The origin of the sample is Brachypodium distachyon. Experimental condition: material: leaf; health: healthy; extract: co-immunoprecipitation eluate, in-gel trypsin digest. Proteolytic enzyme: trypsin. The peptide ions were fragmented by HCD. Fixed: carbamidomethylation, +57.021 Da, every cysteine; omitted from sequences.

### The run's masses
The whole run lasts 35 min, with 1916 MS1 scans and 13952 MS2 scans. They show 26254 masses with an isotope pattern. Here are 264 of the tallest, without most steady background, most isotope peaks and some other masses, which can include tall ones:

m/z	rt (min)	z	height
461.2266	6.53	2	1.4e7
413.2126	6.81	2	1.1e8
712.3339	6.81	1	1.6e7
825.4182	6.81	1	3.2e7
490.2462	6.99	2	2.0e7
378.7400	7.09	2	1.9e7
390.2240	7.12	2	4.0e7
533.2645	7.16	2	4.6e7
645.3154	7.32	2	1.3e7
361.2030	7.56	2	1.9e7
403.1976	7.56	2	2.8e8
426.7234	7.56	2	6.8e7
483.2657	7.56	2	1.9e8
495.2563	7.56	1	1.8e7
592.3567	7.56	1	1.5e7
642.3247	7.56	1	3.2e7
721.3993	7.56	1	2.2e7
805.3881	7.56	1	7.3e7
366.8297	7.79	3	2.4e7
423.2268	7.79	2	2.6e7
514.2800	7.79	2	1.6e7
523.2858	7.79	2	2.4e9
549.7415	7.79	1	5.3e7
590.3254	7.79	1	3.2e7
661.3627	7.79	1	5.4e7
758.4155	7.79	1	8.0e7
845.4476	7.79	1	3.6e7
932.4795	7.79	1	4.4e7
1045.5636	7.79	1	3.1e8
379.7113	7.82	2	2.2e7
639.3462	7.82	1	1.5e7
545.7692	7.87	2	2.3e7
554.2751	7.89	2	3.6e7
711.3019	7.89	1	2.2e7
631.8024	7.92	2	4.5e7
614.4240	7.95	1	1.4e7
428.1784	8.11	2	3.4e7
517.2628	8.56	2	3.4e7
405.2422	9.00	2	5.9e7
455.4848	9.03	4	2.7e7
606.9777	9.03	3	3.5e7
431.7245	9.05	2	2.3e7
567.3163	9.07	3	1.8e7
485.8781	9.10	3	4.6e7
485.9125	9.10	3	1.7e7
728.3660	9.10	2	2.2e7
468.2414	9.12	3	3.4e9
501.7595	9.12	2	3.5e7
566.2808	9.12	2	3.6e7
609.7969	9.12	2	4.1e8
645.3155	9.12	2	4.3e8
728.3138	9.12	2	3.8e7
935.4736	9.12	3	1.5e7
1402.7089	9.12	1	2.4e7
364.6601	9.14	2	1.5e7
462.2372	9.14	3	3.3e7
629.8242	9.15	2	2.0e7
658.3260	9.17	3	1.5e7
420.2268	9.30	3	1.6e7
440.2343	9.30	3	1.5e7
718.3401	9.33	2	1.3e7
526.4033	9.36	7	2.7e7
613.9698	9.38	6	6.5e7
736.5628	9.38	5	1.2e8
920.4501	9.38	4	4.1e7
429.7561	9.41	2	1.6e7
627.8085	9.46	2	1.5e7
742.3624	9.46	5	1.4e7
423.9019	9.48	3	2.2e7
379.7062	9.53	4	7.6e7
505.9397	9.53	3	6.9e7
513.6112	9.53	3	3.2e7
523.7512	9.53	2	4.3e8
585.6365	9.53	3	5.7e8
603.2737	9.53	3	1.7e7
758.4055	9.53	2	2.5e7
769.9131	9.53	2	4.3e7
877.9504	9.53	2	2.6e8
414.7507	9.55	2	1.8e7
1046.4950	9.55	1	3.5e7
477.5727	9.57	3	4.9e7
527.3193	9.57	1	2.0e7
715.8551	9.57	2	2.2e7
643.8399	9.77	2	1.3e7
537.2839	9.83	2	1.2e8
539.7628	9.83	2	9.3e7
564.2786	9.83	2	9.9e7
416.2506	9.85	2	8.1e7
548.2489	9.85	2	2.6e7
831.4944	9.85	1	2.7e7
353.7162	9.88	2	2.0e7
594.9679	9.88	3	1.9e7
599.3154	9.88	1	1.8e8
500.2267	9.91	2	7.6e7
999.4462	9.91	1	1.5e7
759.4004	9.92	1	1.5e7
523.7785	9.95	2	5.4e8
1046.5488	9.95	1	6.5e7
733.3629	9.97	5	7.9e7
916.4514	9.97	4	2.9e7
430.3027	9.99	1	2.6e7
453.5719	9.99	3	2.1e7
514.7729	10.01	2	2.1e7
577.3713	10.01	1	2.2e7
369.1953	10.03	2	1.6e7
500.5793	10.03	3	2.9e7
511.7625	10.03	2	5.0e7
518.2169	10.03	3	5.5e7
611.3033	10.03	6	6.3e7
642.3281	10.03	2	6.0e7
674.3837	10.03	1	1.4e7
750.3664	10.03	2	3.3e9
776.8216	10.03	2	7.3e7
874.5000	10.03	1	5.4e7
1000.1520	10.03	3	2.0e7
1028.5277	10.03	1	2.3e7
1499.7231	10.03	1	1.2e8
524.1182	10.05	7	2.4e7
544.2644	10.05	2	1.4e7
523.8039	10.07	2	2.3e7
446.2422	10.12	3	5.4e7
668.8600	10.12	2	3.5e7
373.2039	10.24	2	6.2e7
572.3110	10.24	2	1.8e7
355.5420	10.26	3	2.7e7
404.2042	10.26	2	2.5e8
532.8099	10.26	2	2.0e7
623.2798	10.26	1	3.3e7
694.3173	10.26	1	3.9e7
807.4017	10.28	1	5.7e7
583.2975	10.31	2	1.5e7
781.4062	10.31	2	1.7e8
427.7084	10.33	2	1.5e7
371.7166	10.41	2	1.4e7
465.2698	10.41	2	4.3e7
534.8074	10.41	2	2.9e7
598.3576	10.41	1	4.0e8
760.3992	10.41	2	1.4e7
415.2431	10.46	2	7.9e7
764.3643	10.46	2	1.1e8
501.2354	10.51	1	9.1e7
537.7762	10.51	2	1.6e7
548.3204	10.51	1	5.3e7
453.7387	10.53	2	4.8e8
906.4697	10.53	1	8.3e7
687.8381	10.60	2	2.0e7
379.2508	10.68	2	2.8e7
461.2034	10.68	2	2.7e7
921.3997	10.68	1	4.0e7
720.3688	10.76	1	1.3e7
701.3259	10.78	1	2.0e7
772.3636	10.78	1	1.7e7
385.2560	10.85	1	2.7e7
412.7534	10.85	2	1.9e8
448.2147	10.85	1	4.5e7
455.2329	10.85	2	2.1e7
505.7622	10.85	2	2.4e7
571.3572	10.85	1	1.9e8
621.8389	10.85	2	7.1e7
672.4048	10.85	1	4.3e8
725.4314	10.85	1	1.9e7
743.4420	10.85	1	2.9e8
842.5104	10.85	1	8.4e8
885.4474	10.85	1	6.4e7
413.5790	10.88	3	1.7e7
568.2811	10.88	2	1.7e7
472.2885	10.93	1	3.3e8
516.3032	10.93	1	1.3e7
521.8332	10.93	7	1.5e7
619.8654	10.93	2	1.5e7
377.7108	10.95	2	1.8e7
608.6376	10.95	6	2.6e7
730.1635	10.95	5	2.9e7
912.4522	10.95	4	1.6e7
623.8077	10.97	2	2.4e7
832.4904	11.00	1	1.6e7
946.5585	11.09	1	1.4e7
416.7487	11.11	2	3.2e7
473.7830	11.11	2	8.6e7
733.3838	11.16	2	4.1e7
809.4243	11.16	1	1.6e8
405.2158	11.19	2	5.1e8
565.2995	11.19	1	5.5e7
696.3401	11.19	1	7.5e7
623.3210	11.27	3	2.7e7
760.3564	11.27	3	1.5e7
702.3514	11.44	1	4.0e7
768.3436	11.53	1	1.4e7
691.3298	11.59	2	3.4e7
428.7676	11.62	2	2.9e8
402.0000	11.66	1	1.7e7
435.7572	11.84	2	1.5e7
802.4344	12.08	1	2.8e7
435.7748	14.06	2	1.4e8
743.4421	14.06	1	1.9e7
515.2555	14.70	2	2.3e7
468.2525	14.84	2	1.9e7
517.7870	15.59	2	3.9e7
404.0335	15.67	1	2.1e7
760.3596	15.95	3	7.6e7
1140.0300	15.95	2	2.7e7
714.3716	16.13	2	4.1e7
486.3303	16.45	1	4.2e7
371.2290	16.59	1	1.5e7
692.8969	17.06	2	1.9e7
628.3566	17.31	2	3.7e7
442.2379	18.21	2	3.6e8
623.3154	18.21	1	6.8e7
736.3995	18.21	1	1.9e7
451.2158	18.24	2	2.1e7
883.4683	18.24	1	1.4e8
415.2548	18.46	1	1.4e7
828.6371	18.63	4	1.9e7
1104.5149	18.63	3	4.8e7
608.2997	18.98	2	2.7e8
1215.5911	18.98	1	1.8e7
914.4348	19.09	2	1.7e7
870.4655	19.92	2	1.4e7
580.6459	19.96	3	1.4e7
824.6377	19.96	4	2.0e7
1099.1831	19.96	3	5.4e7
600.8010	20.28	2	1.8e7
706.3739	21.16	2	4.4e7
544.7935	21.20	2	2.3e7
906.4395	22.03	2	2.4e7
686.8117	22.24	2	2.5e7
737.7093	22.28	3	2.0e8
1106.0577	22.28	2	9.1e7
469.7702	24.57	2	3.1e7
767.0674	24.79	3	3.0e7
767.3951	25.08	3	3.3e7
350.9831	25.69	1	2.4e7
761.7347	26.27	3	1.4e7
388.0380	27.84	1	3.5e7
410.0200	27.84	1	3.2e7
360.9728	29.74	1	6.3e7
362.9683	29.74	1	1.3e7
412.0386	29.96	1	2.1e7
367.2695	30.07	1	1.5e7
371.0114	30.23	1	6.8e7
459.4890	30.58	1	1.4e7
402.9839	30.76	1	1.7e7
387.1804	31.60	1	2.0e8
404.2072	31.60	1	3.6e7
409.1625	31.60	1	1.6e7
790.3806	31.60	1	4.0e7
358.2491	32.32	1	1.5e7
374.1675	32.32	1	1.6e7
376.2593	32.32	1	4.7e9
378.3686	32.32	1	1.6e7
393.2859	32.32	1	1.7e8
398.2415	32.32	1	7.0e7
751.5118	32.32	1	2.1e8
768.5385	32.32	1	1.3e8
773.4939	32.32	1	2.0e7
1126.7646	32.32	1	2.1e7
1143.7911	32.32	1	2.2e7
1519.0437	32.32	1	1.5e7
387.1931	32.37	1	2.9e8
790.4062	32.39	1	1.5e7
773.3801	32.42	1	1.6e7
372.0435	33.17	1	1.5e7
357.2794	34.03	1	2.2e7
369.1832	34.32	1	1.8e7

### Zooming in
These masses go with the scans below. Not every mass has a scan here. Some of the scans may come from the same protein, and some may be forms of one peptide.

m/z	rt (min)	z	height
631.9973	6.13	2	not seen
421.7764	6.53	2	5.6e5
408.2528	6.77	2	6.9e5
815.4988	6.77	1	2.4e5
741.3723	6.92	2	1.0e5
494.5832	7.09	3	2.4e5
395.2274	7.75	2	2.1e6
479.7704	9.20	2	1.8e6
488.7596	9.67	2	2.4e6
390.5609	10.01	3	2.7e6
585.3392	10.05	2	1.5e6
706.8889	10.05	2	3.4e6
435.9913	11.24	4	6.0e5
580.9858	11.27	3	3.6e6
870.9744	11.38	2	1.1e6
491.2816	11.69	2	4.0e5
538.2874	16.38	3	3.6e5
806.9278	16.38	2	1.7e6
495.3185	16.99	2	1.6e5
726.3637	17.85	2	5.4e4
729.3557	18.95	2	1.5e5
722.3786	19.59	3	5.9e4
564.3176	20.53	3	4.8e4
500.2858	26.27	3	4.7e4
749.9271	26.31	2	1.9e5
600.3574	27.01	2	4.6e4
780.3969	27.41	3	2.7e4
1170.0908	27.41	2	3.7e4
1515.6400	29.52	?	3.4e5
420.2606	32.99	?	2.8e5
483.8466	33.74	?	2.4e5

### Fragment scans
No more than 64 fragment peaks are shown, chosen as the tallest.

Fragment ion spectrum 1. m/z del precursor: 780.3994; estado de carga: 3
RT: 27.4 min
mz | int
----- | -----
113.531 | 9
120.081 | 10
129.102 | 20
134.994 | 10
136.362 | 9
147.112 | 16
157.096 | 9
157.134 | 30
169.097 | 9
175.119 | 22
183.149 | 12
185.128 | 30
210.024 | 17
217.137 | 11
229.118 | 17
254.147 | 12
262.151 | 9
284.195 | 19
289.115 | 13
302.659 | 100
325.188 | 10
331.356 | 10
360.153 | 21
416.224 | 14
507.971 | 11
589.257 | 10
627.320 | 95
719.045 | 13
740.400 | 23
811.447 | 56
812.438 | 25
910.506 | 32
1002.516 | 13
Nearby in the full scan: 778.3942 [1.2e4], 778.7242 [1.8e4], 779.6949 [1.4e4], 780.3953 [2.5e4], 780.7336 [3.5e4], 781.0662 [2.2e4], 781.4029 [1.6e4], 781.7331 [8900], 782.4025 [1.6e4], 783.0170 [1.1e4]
Explained peaks: y1 +R = 175.12; y4 +PSG = 416.22; y6 +PN = 627.32; y7 +I = 740.40; y8 +A = 811.45; y9 +V = 910.51; b3 +SSN = 289.12; b4 +A = 360.15; IVA internal = 284.20; IPN internal = 325.19
Top candidate: SSNAPLMTDLDGNIVAIPNPSGR
P(correct): 0.90
Not ruled out: none close

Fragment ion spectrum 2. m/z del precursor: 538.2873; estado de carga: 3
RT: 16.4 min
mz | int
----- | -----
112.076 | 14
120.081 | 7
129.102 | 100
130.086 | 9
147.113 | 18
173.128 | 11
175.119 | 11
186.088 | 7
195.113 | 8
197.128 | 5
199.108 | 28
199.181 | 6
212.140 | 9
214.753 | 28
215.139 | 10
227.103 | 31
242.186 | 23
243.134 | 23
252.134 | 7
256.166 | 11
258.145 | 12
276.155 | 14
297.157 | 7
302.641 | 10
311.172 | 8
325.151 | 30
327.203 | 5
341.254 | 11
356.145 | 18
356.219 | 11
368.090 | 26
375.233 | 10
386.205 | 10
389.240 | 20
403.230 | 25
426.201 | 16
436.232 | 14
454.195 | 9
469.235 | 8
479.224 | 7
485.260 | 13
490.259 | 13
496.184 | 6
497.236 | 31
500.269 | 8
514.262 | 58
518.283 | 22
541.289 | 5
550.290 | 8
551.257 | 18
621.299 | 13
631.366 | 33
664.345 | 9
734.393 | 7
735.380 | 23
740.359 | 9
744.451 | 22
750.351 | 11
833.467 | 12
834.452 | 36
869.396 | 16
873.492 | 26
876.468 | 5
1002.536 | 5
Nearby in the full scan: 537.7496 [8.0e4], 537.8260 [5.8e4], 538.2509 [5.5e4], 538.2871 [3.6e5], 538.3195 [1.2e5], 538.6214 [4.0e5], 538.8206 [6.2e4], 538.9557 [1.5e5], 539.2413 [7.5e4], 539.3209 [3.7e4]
Explained peaks: y1 +K = 147.11; y2 +E = 276.16; y3 +I = 389.24; y4 +E = 518.28; y5 +I = 631.37; y6 +I = 744.45; y7 +E = 873.49; y8 +E = 1002.54; b4 = 386.21; b5 +Q = 514.26; b7 +PE = 740.36; b8 +E = 869.40; y1-H2O = 129.10; y1-NH3 = 130.09; y2-H2O = 258.15; y4-H2O = 500.27; y9-H2O^2 = 541.29; b3-H2O = 297.16; b5-NH3 = 497.24; b8-H2O^2 = 426.20; PEE internal = 356.15; EII internal = 356.22; EEII internal = 485.26
Top candidate: KADAQPEEIIEIEK
P(correct): 0.99
Not ruled out: none close

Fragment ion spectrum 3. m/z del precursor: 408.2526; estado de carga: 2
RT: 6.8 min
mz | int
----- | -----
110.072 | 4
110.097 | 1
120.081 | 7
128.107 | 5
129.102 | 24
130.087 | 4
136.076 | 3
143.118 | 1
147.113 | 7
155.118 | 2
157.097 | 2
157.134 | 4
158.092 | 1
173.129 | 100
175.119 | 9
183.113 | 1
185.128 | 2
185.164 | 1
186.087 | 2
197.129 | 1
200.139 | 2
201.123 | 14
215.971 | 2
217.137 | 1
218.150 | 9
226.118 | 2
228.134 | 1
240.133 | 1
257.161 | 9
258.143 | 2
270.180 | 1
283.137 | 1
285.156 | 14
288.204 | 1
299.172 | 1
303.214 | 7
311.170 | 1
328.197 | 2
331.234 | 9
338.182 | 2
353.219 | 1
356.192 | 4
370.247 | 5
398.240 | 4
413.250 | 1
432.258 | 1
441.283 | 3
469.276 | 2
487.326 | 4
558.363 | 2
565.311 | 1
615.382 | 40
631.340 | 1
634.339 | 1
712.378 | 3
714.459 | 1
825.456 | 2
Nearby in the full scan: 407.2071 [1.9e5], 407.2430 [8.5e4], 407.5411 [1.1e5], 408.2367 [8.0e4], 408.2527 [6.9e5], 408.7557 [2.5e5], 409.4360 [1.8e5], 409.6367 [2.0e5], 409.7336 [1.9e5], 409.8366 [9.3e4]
Explained peaks: y1 +K = 147.11; y2 +A = 218.15; y3 +I = 331.23; y5 +GV = 487.33; y6 +A = 558.36; y7 +G = 615.38; b2 +TV = 201.12; b3 +G = 258.14; y1-H2O = 129.10; y1-NH3 = 130.09; y2-H2O = 200.14; b2-H2O = 183.11; b3-H2O = 240.13; b4-H2O = 311.17; a2 = 173.13; VG internal = 157.10; IA-CO internal = 157.13; IA internal = 185.13; GAG internal = 186.09; VGA internal = 228.13; GVI internal = 270.18; VGAG internal = 285.16
Top candidate: TVGAGVIAK
P(correct): 0.99
Not ruled out: none close

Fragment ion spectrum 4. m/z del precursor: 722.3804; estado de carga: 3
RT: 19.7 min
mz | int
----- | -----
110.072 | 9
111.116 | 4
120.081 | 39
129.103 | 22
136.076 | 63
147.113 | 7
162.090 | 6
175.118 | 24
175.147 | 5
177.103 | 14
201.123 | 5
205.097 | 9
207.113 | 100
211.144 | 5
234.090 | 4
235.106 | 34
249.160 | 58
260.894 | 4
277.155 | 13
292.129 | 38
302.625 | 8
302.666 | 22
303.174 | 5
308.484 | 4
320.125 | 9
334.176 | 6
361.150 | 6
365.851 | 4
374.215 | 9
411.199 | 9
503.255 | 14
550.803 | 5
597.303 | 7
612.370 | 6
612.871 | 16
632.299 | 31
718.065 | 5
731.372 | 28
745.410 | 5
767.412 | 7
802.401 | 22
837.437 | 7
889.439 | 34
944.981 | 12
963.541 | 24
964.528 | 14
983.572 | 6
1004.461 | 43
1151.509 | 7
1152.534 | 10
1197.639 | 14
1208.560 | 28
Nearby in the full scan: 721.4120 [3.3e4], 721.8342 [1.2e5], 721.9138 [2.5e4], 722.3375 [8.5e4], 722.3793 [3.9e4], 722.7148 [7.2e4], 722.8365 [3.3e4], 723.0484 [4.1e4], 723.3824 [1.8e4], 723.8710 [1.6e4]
Explained peaks: y1 +R = 175.12; y3^2 +TH = 207.11; y5 +SP = 597.30; y7 +AV = 767.41; y9 +PV = 963.54; y10^2 +H = 550.80; y11 +P = 1197.64; y15^2 = 837.44; y18^2 +GSA = 944.98; b2 +LY = 277.16; b3 +G = 334.18; a2 = 249.16; LS internal = 201.12; imm. H = 110.07; imm. F = 120.08; imm. Y = 136.08
Top candidate: LYGSAFELSPHPVAVSPTHR
P(correct): 0.99
Not ruled out: none close

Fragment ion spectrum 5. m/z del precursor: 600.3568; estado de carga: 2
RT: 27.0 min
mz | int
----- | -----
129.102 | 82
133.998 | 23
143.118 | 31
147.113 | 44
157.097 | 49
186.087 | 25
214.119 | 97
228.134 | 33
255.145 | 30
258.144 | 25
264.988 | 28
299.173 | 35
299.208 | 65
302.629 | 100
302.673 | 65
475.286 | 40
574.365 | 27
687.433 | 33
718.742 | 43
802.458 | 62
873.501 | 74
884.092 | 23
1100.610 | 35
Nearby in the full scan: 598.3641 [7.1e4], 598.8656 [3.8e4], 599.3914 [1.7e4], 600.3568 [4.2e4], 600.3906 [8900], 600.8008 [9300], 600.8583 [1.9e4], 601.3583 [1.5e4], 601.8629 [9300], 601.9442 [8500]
Explained peaks: y1 +K = 147.11; y5 = 475.29; y7 +VI = 687.43; y8 +D = 802.46; y9 +A = 873.50; y12 +GGL = 1100.61; b2 +VG = 157.10; b3 +G = 214.12; a2 = 129.10; GGL internal = 228.13; ISG internal = 258.14; GGLA internal = 299.17
Top candidate: VGGLADVISGLAK
P(correct): 0.99
Not ruled out: none close

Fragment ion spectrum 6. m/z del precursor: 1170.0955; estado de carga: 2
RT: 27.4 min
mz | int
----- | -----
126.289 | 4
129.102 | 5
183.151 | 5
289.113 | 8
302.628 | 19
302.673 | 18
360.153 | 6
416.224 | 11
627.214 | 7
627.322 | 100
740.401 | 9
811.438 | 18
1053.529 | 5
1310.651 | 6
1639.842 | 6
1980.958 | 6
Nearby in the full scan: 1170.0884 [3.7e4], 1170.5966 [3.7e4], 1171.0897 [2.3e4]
Same neutral mass as scan 1, in a different charge state and at about the same time. Recurring here: scan 1's b3, b4, y4, y6, y7 and y8.
Explained peaks: y4 = 416.22; y6 +PN = 627.32; y7 +I = 740.40; y8 +A = 811.44; b3 +SSN = 289.11; b4 +A = 360.15
Top candidate: SSNAPLMTDLDGNIVAIPNPSGR
P(correct): 0.90
Not ruled out: none close

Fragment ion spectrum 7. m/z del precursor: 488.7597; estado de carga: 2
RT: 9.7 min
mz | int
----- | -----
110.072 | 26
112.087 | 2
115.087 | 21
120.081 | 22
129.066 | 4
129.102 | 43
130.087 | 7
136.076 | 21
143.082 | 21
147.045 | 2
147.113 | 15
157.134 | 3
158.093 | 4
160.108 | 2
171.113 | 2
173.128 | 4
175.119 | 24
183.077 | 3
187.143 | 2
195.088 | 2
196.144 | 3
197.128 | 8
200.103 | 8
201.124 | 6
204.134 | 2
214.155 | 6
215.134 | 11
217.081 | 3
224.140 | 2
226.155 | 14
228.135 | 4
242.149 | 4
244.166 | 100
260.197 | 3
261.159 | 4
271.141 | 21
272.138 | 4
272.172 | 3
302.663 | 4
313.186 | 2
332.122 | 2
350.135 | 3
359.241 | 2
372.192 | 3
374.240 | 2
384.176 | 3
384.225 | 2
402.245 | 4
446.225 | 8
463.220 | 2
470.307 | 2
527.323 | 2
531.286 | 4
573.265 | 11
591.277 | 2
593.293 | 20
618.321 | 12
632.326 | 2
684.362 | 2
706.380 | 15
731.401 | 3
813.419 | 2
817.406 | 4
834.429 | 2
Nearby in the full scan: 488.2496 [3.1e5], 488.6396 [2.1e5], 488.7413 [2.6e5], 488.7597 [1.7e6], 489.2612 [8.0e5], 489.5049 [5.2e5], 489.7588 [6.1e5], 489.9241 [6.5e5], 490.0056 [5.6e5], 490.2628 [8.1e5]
Explained peaks: y1 +K = 147.11; y2 +P = 244.17; y4 +SD = 446.23; y5 +F = 593.29; y6 +I = 706.38; y7 +Q = 834.43; b2 +AA = 143.08; b3 +Q = 271.14; b4 +I = 384.23; b5 +F = 531.29; b6 +S = 618.32; y1-H2O = 129.10; y1-NH3 = 130.09; y2-H2O = 226.16; y7-NH3 = 817.41; a2 = 115.09; AQ internal = 200.10; QI-CO internal = 214.16; QI internal = 242.15; IF internal = 261.16; AQI internal = 313.19; FSD-H2O internal = 332.12; FSD internal = 350.14; IFSD internal = 463.22; imm. F = 120.08
Top candidate: AAQIFSDPK
P(correct): 0.99
Not ruled out: none close

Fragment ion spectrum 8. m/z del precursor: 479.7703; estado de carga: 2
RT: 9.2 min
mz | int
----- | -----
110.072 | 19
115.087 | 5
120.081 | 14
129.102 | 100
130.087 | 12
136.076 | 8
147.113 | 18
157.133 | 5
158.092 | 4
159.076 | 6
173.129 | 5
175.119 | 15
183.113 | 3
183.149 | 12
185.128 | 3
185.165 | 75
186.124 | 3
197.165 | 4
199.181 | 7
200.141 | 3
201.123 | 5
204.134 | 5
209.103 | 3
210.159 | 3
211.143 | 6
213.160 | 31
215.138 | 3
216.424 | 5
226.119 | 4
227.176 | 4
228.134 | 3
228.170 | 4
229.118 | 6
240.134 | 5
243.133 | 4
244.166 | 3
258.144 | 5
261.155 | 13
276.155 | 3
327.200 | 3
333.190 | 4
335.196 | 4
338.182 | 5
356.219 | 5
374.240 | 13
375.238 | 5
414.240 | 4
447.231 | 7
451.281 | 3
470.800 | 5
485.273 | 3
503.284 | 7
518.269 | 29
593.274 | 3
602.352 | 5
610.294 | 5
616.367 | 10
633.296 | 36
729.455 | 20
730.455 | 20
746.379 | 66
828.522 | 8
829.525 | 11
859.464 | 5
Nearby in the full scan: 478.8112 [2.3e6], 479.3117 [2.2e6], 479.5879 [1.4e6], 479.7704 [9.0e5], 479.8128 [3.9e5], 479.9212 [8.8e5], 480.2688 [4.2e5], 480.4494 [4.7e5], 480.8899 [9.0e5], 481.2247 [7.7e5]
Explained peaks: y1 +R = 175.12; y3 +TG = 333.19; y4 +N = 447.23; y5 +A = 518.27; y6 +D = 633.30; y7 +I = 746.38; y8 +I = 859.46; b2 +VI = 213.16; y1-NH3 = 158.09; a2 = 185.17
Top candidate: VIIDANTGR
P(correct): 0.99
Not ruled out: none close

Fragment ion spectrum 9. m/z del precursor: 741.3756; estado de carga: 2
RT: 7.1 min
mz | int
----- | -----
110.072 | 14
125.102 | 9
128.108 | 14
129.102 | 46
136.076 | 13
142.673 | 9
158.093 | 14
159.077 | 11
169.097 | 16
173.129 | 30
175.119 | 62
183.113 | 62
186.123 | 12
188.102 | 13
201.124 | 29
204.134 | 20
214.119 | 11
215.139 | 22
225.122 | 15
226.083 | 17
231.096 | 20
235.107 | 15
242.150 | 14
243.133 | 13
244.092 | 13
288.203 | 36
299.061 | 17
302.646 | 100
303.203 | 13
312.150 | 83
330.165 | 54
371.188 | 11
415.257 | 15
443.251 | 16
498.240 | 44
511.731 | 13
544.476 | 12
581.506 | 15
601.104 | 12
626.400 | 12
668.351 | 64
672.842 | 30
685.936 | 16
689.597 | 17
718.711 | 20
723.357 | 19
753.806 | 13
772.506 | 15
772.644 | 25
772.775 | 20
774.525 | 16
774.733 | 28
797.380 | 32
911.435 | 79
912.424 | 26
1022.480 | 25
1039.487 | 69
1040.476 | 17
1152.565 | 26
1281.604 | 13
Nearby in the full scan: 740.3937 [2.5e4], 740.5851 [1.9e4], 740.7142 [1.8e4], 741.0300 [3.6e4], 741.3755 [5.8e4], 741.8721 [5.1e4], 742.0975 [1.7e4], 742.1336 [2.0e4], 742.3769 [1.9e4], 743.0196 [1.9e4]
Explained peaks: y1 +R = 175.12; y4 +GEH = 498.24; y6 +GL = 668.35; y7 +E = 797.38; y8 +N = 911.44; y9 +Q = 1039.49; y10 +I = 1152.57; y11 +E = 1281.60; b2 +VT = 201.12; b3 +E = 330.17; b4 +I = 443.25; y1-NH3 = 158.09; y9-NH3 = 1022.48; y9-NH3^2 = 511.73; b2-H2O = 183.11; b3-H2O = 312.15; a2 = 173.13; a4 = 415.26; EI-CO internal = 215.14; EI-H2O internal = 225.12; NE-H2O internal = 226.08; TE internal = 231.10; IQ internal = 242.15; EI internal = 243.13; NE internal = 244.09; imm. H = 110.07
Top candidate: VTEIQNEGLGEHR
P(correct): 0.99
Not ruled out: none close

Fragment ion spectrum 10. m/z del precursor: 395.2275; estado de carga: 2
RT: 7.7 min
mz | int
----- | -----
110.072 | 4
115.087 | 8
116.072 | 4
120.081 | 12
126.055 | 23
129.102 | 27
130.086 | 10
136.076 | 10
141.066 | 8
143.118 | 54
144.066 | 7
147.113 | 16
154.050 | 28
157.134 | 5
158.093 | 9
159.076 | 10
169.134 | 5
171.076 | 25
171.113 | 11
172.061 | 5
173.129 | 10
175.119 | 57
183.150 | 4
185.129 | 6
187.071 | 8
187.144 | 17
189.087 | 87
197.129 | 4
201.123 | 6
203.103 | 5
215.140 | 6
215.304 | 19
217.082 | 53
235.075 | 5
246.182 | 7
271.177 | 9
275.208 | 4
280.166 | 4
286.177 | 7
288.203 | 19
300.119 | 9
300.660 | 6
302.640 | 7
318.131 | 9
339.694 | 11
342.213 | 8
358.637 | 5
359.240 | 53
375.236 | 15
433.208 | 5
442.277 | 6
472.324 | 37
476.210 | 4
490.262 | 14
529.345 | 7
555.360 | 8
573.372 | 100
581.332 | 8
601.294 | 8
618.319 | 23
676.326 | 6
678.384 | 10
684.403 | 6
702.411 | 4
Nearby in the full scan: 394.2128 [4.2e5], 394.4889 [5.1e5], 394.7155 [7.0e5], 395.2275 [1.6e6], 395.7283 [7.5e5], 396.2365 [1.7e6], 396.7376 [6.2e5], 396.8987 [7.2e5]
Explained peaks: y1 +R = 175.12; y2 +I = 288.20; y3 +A = 359.24; y4 +L = 472.32; y5 +T = 573.37; y6 +E = 702.41; b2 +SE = 217.08; b3 +T = 318.13; y1-NH3 = 158.09; y2-NH3 = 271.18; y3-NH3 = 342.21; y5-H2O = 555.36; y6-H2O = 684.40; b3-H2O = 300.12; a2 = 189.09; LA-CO internal = 157.13; LA internal = 185.13; TL-CO internal = 187.14; TL-H2O internal = 197.13; TL internal = 215.14; TLA internal = 286.18
Top candidate: SETLAIR
P(correct): 0.99
Not ruled out: none close

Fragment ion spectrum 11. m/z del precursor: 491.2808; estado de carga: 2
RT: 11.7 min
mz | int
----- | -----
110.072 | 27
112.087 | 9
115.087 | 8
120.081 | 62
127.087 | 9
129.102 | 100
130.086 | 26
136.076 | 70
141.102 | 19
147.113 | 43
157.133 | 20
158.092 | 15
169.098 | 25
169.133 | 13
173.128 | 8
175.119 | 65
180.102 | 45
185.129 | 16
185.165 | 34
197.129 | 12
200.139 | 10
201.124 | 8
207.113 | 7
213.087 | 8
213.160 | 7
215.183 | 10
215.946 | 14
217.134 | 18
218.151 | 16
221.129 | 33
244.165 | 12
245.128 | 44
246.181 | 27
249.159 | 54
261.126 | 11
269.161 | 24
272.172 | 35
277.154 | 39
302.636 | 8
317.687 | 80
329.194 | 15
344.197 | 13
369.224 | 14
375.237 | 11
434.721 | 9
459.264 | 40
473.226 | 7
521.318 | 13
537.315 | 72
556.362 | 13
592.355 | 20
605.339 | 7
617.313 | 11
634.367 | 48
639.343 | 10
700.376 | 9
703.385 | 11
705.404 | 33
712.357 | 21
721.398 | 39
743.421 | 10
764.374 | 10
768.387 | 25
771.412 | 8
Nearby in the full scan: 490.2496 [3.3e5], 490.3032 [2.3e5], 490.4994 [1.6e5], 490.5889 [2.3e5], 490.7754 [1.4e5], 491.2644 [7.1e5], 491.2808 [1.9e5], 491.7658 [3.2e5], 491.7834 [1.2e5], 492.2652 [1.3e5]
Explained peaks: y1 +R = 175.12; y2 +P = 272.17; y3 +P = 369.22; y5 +PA = 537.32; y5^2 = 269.16; y6 +P = 634.37; y6^2 = 317.69; y7 +A = 705.40; b2 +LY = 277.15; y1-NH3 = 158.09; a2 = 249.16; imm. R-NH3 = 112.09; imm. Y = 136.08
Top candidate: LYAPPAPPR
P(correct): 0.99
Not ruled out: none close

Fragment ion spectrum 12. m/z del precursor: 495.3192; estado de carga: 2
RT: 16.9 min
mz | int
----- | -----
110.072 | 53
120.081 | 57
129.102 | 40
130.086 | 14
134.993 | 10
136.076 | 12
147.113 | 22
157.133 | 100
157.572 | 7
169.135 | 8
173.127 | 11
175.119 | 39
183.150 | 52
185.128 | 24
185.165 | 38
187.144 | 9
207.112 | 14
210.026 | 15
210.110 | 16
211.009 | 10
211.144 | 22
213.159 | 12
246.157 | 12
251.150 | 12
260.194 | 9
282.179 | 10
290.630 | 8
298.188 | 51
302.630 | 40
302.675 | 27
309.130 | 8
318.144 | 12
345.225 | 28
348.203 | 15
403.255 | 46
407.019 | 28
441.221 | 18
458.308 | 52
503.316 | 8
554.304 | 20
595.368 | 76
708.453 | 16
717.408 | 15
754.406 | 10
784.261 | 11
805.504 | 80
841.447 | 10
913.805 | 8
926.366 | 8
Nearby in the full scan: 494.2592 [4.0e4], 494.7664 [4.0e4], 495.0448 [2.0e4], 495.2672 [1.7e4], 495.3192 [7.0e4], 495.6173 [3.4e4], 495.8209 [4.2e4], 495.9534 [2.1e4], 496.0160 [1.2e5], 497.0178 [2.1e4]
Explained peaks: y1 +R = 175.12; y2 +A = 246.16; y3 +V = 345.23; y4 +L = 458.31; y5 +H = 595.37; y5^2 = 298.19; y6 +L = 708.45; y7 +P = 805.50; y7^2 = 403.26; b2 +AL = 185.13; b3 +P = 282.18; a2 = 157.13; LP-CO internal = 183.15; LV-CO internal = 185.17; LP internal = 211.14; LV internal = 213.16; LH internal = 251.15; PLH internal = 348.20; imm. H = 110.07
Top candidate: ALPLHLVAR
P(correct): 0.99
Not ruled out: none close

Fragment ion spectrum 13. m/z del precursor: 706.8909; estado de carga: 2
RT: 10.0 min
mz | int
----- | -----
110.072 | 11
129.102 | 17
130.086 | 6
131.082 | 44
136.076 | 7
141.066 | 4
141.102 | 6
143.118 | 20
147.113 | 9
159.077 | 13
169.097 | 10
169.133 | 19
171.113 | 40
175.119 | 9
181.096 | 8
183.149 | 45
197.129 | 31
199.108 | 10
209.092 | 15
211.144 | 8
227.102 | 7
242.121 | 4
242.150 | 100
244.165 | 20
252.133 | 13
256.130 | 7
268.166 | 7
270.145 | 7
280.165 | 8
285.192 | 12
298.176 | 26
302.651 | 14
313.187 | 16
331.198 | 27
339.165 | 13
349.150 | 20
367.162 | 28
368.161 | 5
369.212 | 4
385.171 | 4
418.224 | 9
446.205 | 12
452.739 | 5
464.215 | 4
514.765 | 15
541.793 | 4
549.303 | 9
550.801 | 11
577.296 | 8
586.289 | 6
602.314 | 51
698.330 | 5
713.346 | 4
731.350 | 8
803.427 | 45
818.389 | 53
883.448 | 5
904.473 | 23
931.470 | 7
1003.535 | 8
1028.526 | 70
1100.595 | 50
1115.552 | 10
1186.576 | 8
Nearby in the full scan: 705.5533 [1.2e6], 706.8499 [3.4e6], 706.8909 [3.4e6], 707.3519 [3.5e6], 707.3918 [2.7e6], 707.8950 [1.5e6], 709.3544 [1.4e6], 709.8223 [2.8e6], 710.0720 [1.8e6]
Explained peaks: y1 +K = 147.11; y9 = 803.43; y10 +T = 904.47; y10^2 = 452.74; y11 +V = 1003.54; y12 +P = 1100.60; y12^2 = 550.80; b2 +AV = 171.11; b3 +A = 242.15; b4 +A = 313.19; y1-H2O = 129.10; y1-NH3 = 130.09; y7-NH3 = 602.31; y12-H2O^2 = 541.79; a2 = 143.12; a4 = 285.19; APV internal = 268.17; PVT-H2O internal = 280.17; PVT internal = 298.18; APVT internal = 369.21
Top candidate: AVAAPVTPSSSGAVAK
P(correct): 0.90
Not ruled out: none close

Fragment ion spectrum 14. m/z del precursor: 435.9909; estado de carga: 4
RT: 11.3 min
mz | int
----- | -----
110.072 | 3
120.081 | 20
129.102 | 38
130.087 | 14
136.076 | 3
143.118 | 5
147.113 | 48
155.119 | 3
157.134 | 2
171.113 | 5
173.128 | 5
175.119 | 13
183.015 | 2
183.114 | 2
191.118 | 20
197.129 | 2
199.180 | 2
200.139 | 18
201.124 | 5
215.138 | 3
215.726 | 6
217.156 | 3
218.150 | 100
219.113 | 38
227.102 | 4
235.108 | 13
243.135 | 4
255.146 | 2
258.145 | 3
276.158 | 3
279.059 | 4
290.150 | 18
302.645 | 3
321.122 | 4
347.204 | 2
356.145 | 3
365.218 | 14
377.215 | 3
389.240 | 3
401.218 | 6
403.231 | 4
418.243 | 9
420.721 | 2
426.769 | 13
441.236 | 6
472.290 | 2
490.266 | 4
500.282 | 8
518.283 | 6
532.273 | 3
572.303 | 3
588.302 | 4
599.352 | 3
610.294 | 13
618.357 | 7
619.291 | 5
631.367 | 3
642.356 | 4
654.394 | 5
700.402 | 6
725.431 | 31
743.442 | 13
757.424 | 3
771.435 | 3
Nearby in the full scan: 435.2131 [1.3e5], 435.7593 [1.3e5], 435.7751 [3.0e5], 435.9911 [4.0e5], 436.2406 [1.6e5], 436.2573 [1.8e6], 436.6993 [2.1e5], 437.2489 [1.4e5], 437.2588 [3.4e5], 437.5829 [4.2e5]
Relative to scan 2, this peptide measures about 128.09 Da heavier. Recurring here: that scan's y1, y2, y3, y4 and y5. Moved by the same mass: that scan's b5 to 642.36 (b6 here).
Explained peaks: y1 +K = 147.11; y2 +E = 276.16; y3 +I = 389.24; y4 +E = 518.28; y5 +I = 631.37; b2^2 +KK = 129.10; b6 = 642.36; y1-NH3 = 130.09; y2-H2O = 258.15; PEE internal = 356.15
Top candidate: KKADAQPEEIIEIEK
P(correct): 0.99
Not ruled out: none close

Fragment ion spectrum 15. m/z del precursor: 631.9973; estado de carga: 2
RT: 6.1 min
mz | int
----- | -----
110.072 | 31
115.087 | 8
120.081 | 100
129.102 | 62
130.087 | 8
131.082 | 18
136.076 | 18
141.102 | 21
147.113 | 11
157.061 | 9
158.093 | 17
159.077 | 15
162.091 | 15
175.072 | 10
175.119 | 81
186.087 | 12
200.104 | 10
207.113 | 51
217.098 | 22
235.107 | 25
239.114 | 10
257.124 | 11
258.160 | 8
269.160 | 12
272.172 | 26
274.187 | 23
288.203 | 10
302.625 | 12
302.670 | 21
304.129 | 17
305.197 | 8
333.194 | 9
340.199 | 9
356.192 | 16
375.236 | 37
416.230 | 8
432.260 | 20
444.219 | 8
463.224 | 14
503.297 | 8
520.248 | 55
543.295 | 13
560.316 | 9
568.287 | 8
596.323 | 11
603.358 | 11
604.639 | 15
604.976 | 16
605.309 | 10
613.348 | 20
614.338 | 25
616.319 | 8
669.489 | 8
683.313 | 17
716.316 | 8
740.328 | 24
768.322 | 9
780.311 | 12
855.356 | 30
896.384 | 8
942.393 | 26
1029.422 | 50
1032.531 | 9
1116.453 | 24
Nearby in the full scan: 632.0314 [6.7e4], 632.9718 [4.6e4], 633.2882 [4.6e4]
Explained peaks: nothing assigned
Top candidate: no peptide assigned

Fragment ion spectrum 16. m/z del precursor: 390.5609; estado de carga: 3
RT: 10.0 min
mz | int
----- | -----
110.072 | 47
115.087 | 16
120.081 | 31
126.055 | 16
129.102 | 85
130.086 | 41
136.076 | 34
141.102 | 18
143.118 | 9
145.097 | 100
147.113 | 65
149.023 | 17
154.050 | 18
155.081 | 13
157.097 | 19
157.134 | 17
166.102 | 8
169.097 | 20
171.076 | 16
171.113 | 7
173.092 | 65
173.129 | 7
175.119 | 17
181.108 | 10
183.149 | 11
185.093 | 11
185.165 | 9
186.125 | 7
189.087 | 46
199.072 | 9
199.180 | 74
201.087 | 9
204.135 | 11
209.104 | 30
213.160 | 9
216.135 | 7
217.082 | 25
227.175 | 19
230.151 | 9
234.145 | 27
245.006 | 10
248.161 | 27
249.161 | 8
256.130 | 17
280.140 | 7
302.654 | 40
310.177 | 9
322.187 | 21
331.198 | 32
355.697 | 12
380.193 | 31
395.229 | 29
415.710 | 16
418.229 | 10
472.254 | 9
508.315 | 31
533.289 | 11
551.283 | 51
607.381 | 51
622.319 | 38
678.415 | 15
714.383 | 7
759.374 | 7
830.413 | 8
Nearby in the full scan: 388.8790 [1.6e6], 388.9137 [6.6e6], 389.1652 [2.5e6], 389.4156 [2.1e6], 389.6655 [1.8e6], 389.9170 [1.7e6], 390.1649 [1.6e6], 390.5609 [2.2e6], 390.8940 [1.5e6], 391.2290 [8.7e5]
Explained peaks: y1 +K = 147.11; y2 +Y = 310.18; y5 +PSG = 551.28; y6 +A = 622.32; y7 +H = 759.37; y7^2 = 380.19; y8 +A = 830.41; y8^2 = 415.71; y9^2 +L = 472.25; b2 +II = 227.18; y1-H2O = 129.10; y1-NH3 = 130.09; y6-H2O^2 = 302.65; a2 = 199.18; APS internal = 256.13; AHA internal = 280.14; LAH internal = 322.19; imm. H = 110.07; imm. Y = 136.08
Top candidate: IILAHAPSGYK
P(correct): 0.99
Not ruled out: none close

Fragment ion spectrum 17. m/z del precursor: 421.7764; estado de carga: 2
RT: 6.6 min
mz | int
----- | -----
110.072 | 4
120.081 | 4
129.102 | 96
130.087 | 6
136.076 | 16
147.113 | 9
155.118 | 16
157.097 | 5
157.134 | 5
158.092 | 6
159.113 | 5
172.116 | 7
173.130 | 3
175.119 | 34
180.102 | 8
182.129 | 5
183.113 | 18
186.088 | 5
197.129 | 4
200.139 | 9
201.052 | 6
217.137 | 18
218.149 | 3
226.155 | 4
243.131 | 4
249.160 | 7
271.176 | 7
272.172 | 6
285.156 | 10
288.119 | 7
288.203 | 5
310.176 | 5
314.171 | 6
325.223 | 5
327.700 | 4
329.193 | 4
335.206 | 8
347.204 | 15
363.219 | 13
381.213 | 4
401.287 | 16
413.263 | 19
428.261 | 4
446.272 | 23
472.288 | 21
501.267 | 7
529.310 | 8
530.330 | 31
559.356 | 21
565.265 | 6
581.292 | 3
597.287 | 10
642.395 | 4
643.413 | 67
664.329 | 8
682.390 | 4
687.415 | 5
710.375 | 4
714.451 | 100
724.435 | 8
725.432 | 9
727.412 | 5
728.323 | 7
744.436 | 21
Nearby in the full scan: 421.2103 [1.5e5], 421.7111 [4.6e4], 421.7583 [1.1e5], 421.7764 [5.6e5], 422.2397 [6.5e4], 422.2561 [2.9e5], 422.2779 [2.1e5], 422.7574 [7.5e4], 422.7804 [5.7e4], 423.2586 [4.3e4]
Explained peaks: y1 +R = 175.12; y2 +L = 288.20; y3 +I = 401.29; y4 +E = 530.33; y5 +I = 643.41; y6 +A = 714.45; b2 +KA = 200.14; y1-NH3 = 158.09; y2-NH3 = 271.18; b2-H2O = 182.13; b2-NH3 = 183.11; precursor-NH3^2 = 413.26; AIE internal = 314.17
Top candidate: KAIEILR
P(correct): 0.98
Not ruled out: none close

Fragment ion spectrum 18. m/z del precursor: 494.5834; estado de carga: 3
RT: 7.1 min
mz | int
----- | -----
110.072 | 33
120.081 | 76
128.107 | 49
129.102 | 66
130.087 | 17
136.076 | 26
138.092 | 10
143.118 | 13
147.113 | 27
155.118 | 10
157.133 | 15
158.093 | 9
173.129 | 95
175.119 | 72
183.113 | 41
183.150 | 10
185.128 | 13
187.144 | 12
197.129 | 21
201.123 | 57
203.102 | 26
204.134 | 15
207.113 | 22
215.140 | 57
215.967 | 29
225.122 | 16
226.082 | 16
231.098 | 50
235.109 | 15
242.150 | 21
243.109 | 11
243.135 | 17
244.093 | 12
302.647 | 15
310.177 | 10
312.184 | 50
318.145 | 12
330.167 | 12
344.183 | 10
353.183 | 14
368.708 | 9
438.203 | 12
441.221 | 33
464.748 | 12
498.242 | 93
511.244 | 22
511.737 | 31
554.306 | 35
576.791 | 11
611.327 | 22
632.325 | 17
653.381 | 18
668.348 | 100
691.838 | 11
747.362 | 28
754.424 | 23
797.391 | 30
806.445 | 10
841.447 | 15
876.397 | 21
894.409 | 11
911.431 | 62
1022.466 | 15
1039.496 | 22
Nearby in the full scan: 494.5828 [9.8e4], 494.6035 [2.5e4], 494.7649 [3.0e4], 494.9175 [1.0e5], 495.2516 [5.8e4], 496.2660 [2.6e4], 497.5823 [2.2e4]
Same neutral mass as scan 9, in a different charge state and at about the same time. Shared peaks include that scan's b2, b3, y1, y4, y6, y7, y8 and y9.
Explained peaks: y1 +R = 175.12; y3 +EH = 441.22; y4 +G = 498.24; y5 +L = 611.33; y6 +G = 668.35; y7 +E = 797.39; y8 +N = 911.43; y9 +Q = 1039.50; y10^2 +I = 576.79; y12^2 +TE = 691.84; b2 +VT = 201.12; b3 +E = 330.17; y1-NH3 = 158.09; y8-NH3 = 894.41; y9-NH3 = 1022.47; y9-H2O^2 = 511.24; y9-NH3^2 = 511.74; b2-H2O = 183.11; a2 = 173.13; TE-CO internal = 203.10; EI-CO internal = 215.14; EI-H2O internal = 225.12; NE-H2O internal = 226.08; TE internal = 231.10; IQ internal = 242.15; QN internal = 243.11; EI internal = 243.14; NE internal = 244.09; TEI internal = 344.18; imm. H = 110.07
Top candidate: VTEIQNEGLGEHR
P(correct): 0.99
Not ruled out: none close

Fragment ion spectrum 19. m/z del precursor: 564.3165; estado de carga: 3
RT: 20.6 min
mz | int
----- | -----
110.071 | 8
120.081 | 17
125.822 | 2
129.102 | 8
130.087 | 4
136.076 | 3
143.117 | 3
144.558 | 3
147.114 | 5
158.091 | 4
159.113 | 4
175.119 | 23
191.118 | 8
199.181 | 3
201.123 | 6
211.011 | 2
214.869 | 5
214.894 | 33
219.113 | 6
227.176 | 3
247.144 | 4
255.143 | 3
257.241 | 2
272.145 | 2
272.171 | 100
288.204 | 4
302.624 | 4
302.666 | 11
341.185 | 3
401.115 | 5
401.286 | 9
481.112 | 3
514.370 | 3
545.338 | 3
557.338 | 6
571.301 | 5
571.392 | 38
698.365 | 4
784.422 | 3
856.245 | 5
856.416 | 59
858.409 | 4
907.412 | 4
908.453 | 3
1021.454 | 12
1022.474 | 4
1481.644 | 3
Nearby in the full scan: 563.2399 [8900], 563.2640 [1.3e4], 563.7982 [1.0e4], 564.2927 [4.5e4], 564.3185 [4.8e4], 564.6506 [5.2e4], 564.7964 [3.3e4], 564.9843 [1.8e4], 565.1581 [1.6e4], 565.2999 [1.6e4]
Explained peaks: y1 +R = 175.12; y2 +L = 288.20; y3 +L = 401.29; y4 +L = 514.37; y5 +G = 571.39; b2 +IL = 227.18; b9 = 907.41; b10 +N = 1021.45; y1-NH3 = 158.09; a2 = 199.18; imm. H = 110.07
Top candidate: ILNHGEAGDNVGLLLR
P(correct): 0.99
Not ruled out: none close

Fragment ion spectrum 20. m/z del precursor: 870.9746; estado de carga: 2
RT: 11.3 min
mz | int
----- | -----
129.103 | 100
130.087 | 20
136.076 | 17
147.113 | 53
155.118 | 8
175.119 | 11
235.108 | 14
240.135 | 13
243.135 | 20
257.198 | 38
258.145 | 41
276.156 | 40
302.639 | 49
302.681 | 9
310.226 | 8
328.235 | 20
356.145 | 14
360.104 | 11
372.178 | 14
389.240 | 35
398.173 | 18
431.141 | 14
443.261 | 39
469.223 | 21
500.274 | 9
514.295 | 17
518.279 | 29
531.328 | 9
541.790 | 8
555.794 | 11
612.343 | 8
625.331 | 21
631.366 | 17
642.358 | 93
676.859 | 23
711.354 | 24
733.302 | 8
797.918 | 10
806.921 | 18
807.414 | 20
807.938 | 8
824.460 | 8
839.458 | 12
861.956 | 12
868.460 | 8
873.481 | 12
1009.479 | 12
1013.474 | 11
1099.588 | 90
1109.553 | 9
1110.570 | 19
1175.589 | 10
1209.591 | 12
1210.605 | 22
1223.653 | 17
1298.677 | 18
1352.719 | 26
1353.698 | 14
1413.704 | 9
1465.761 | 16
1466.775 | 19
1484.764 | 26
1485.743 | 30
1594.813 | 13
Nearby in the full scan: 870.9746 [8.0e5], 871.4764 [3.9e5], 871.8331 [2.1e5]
Same neutral mass as scan 14, at another charge and at about the same time. Recurring here: scan 14's b6, y1, y2, y3, y4 and y5.
Explained peaks: y1 +K = 147.11; y2 +E = 276.16; y3 +I = 389.24; y4 +E = 518.28; y5 +I = 631.37; y7 +EI = 873.48; y9 +PE = 1099.59; y11 +AQ = 1298.68; y12 +D = 1413.70; y13 +A = 1484.76; y14^2 +K = 806.92; b2 +KK = 257.20; b3 +A = 328.24; b4 +D = 443.26; b5 +A = 514.30; b6 +Q = 642.36; b8 +PE = 868.46; b10 +EI = 1110.57; b10^2 = 555.79; b11 +I = 1223.65; b11^2 = 612.34; b12 +E = 1352.72; b12^2 = 676.86; b13 +I = 1465.76; b14 +E = 1594.81; b14^2 = 797.92; y1-H2O = 129.10; y1-NH3 = 130.09; y2-H2O = 258.15; y4-H2O = 500.27; y9-NH3^2 = 541.79; y10-NH3 = 1210.61; b3-H2O = 310.23; b6-NH3 = 625.33; precursor-H2O^2 = 861.96; EI internal = 243.14; PEE internal = 356.15; EEI internal = 372.18; PEEIIE internal = 711.35; b13 iso1 = 1466.78
Top candidate: KKADAQPEEIIEIEK
P(correct): 0.99
Not ruled out: none close

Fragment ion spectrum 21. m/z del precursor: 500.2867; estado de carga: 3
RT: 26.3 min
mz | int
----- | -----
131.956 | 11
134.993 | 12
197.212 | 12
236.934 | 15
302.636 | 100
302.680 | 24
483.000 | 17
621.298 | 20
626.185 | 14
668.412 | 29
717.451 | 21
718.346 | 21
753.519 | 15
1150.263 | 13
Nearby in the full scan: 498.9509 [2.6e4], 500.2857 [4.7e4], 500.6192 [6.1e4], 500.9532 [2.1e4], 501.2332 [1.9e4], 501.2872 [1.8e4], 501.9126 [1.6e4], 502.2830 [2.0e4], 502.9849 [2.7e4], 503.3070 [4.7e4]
Explained peaks: y5 = 621.30; y6 +P = 718.35; b6 = 668.41; y5-NH3^2 = 302.64
Top candidate: IRLDLGLPSDFPR
P(correct): 0.90
Not ruled out: none close

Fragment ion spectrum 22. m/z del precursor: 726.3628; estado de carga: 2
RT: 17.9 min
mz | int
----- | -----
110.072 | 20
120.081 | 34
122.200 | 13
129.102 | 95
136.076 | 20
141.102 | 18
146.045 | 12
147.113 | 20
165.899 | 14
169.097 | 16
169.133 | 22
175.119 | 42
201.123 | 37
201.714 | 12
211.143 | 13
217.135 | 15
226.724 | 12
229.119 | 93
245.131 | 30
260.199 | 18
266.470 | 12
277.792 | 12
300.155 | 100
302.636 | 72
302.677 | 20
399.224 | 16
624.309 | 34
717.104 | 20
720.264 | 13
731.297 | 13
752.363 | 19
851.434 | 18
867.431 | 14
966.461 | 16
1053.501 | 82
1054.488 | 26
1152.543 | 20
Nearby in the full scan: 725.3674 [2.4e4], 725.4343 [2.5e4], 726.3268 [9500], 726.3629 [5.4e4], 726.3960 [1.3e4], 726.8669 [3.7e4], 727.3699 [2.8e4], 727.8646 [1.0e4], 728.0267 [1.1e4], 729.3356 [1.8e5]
Explained peaks: y1 +R = 175.12; y5 = 624.31; y6 +Q = 752.36; y7 +V = 851.43; y8 +D = 966.46; y9 +S = 1053.50; b2 +DL = 229.12; b3 +A = 300.16; b4 +V = 399.22; a2 = 201.12; imm. Y = 136.08
Top candidate: DLAVSDVQSYAQR
P(correct): 0.99
Not ruled out: none close

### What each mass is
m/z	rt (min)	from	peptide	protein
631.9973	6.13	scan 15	unknown	-
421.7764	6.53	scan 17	KAIEILR	Small ribosomal subunit protein bS20c (I1HQD2)
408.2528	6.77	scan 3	TVGAGVIAK	Elongation factor Tu (I1GKU6)
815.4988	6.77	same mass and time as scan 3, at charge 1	TVGAGVIAK	Elongation factor Tu (I1GKU6)
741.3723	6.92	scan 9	VTEIQNEGLGEHR	Pre-mRNA-splicing factor ISY1 (I1IBB5)
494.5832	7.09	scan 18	VTEIQNEGLGEHR	Pre-mRNA-splicing factor ISY1 (I1IBB5)
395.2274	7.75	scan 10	SETLAIR	Uncharacterized protein (I1HT69)
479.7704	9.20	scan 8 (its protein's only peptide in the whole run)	VIIDANTGR	RRM domain-containing protein (I1IYA1) (rests on one peptide)
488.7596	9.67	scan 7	AAQIFSDPK	Glutamine synthetase (I1J2T4)
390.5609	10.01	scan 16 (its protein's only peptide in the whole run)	IILAHAPSGYK	Protein pelota homolog (I1J2W5) (rests on one peptide)
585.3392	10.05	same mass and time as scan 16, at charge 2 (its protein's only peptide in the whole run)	IILAHAPSGYK	Protein pelota homolog (I1J2W5) (rests on one peptide)
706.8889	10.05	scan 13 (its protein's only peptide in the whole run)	AVAAPVTPSSSGAVAK	TCP domain-containing protein (I1IU01) (rests on one peptide)
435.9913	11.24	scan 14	KKADAQPEEIIEIEK	Small ribosomal subunit protein bS20c (I1HQD2)
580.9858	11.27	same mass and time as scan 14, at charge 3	KKADAQPEEIIEIEK	Small ribosomal subunit protein bS20c (I1HQD2)
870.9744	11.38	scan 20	KKADAQPEEIIEIEK	Small ribosomal subunit protein bS20c (I1HQD2)
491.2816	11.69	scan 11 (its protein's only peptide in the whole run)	LYAPPAPPR	30S ribosomal protein S31, chloroplastic (I1GY66) (rests on one peptide)
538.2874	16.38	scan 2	KADAQPEEIIEIEK	Small ribosomal subunit protein bS20c (I1HQD2)
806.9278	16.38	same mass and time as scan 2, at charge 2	KADAQPEEIIEIEK	Small ribosomal subunit protein bS20c (I1HQD2)
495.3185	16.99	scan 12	ALPLHLVAR	PORR domain-containing protein (I1GQ08)
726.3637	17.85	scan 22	DLAVSDVQSYAQR	PORR domain-containing protein (I1GQ08)
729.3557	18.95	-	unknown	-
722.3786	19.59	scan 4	LYGSAFELSPHPVAVSPTHR	PORR domain-containing protein (I1GQ08)
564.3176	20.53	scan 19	ILNHGEAGDNVGLLLR	Elongation factor Tu (I1GKU6)
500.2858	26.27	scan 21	IRLDLGLPSDFPR	PORR domain-containing protein (I1GQ08)
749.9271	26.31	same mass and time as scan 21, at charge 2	IRLDLGLPSDFPR	PORR domain-containing protein (I1GQ08)
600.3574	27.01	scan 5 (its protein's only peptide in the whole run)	VGGLADVISGLAK	Starch synthase, chloroplastic/amyloplastic (I1HH88) (rests on one peptide)
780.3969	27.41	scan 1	SSNAPLMTDLDGNIVAIPNPSGR	Pre-mRNA-splicing factor ISY1 (I1IBB5)
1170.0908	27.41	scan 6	SSNAPLMTDLDGNIVAIPNPSGR	Pre-mRNA-splicing factor ISY1 (I1IBB5)
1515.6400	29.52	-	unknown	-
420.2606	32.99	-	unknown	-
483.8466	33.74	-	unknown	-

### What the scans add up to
- Scans 1, 6, 9 and 18: 2 peptides of Pre-mRNA-splicing factor ISY1 (LOC100837197, I1IBB5). These scans cover residues 58-70 and 103-125 of its 311 residues.
- Scans 2, 14, 17 and 20: 3 peptides of Small ribosomal subunit protein bS20c (LOC100837078, I1HQD2). These scans cover residues 118-132 and 167-173 of its 186 residues.
- Scans 3 and 19: 2 peptides of Elongation factor Tu (LOC100829675, I1GKU6). These scans cover residues 325-340 and 443-451 of its 455 residues.
- Scans 4, 12, 21 and 22: 4 peptides of PORR domain-containing protein (LOC100845361, I1GQ08). These scans cover residues 82-101, 135-156 and 183-195 of its 434 residues.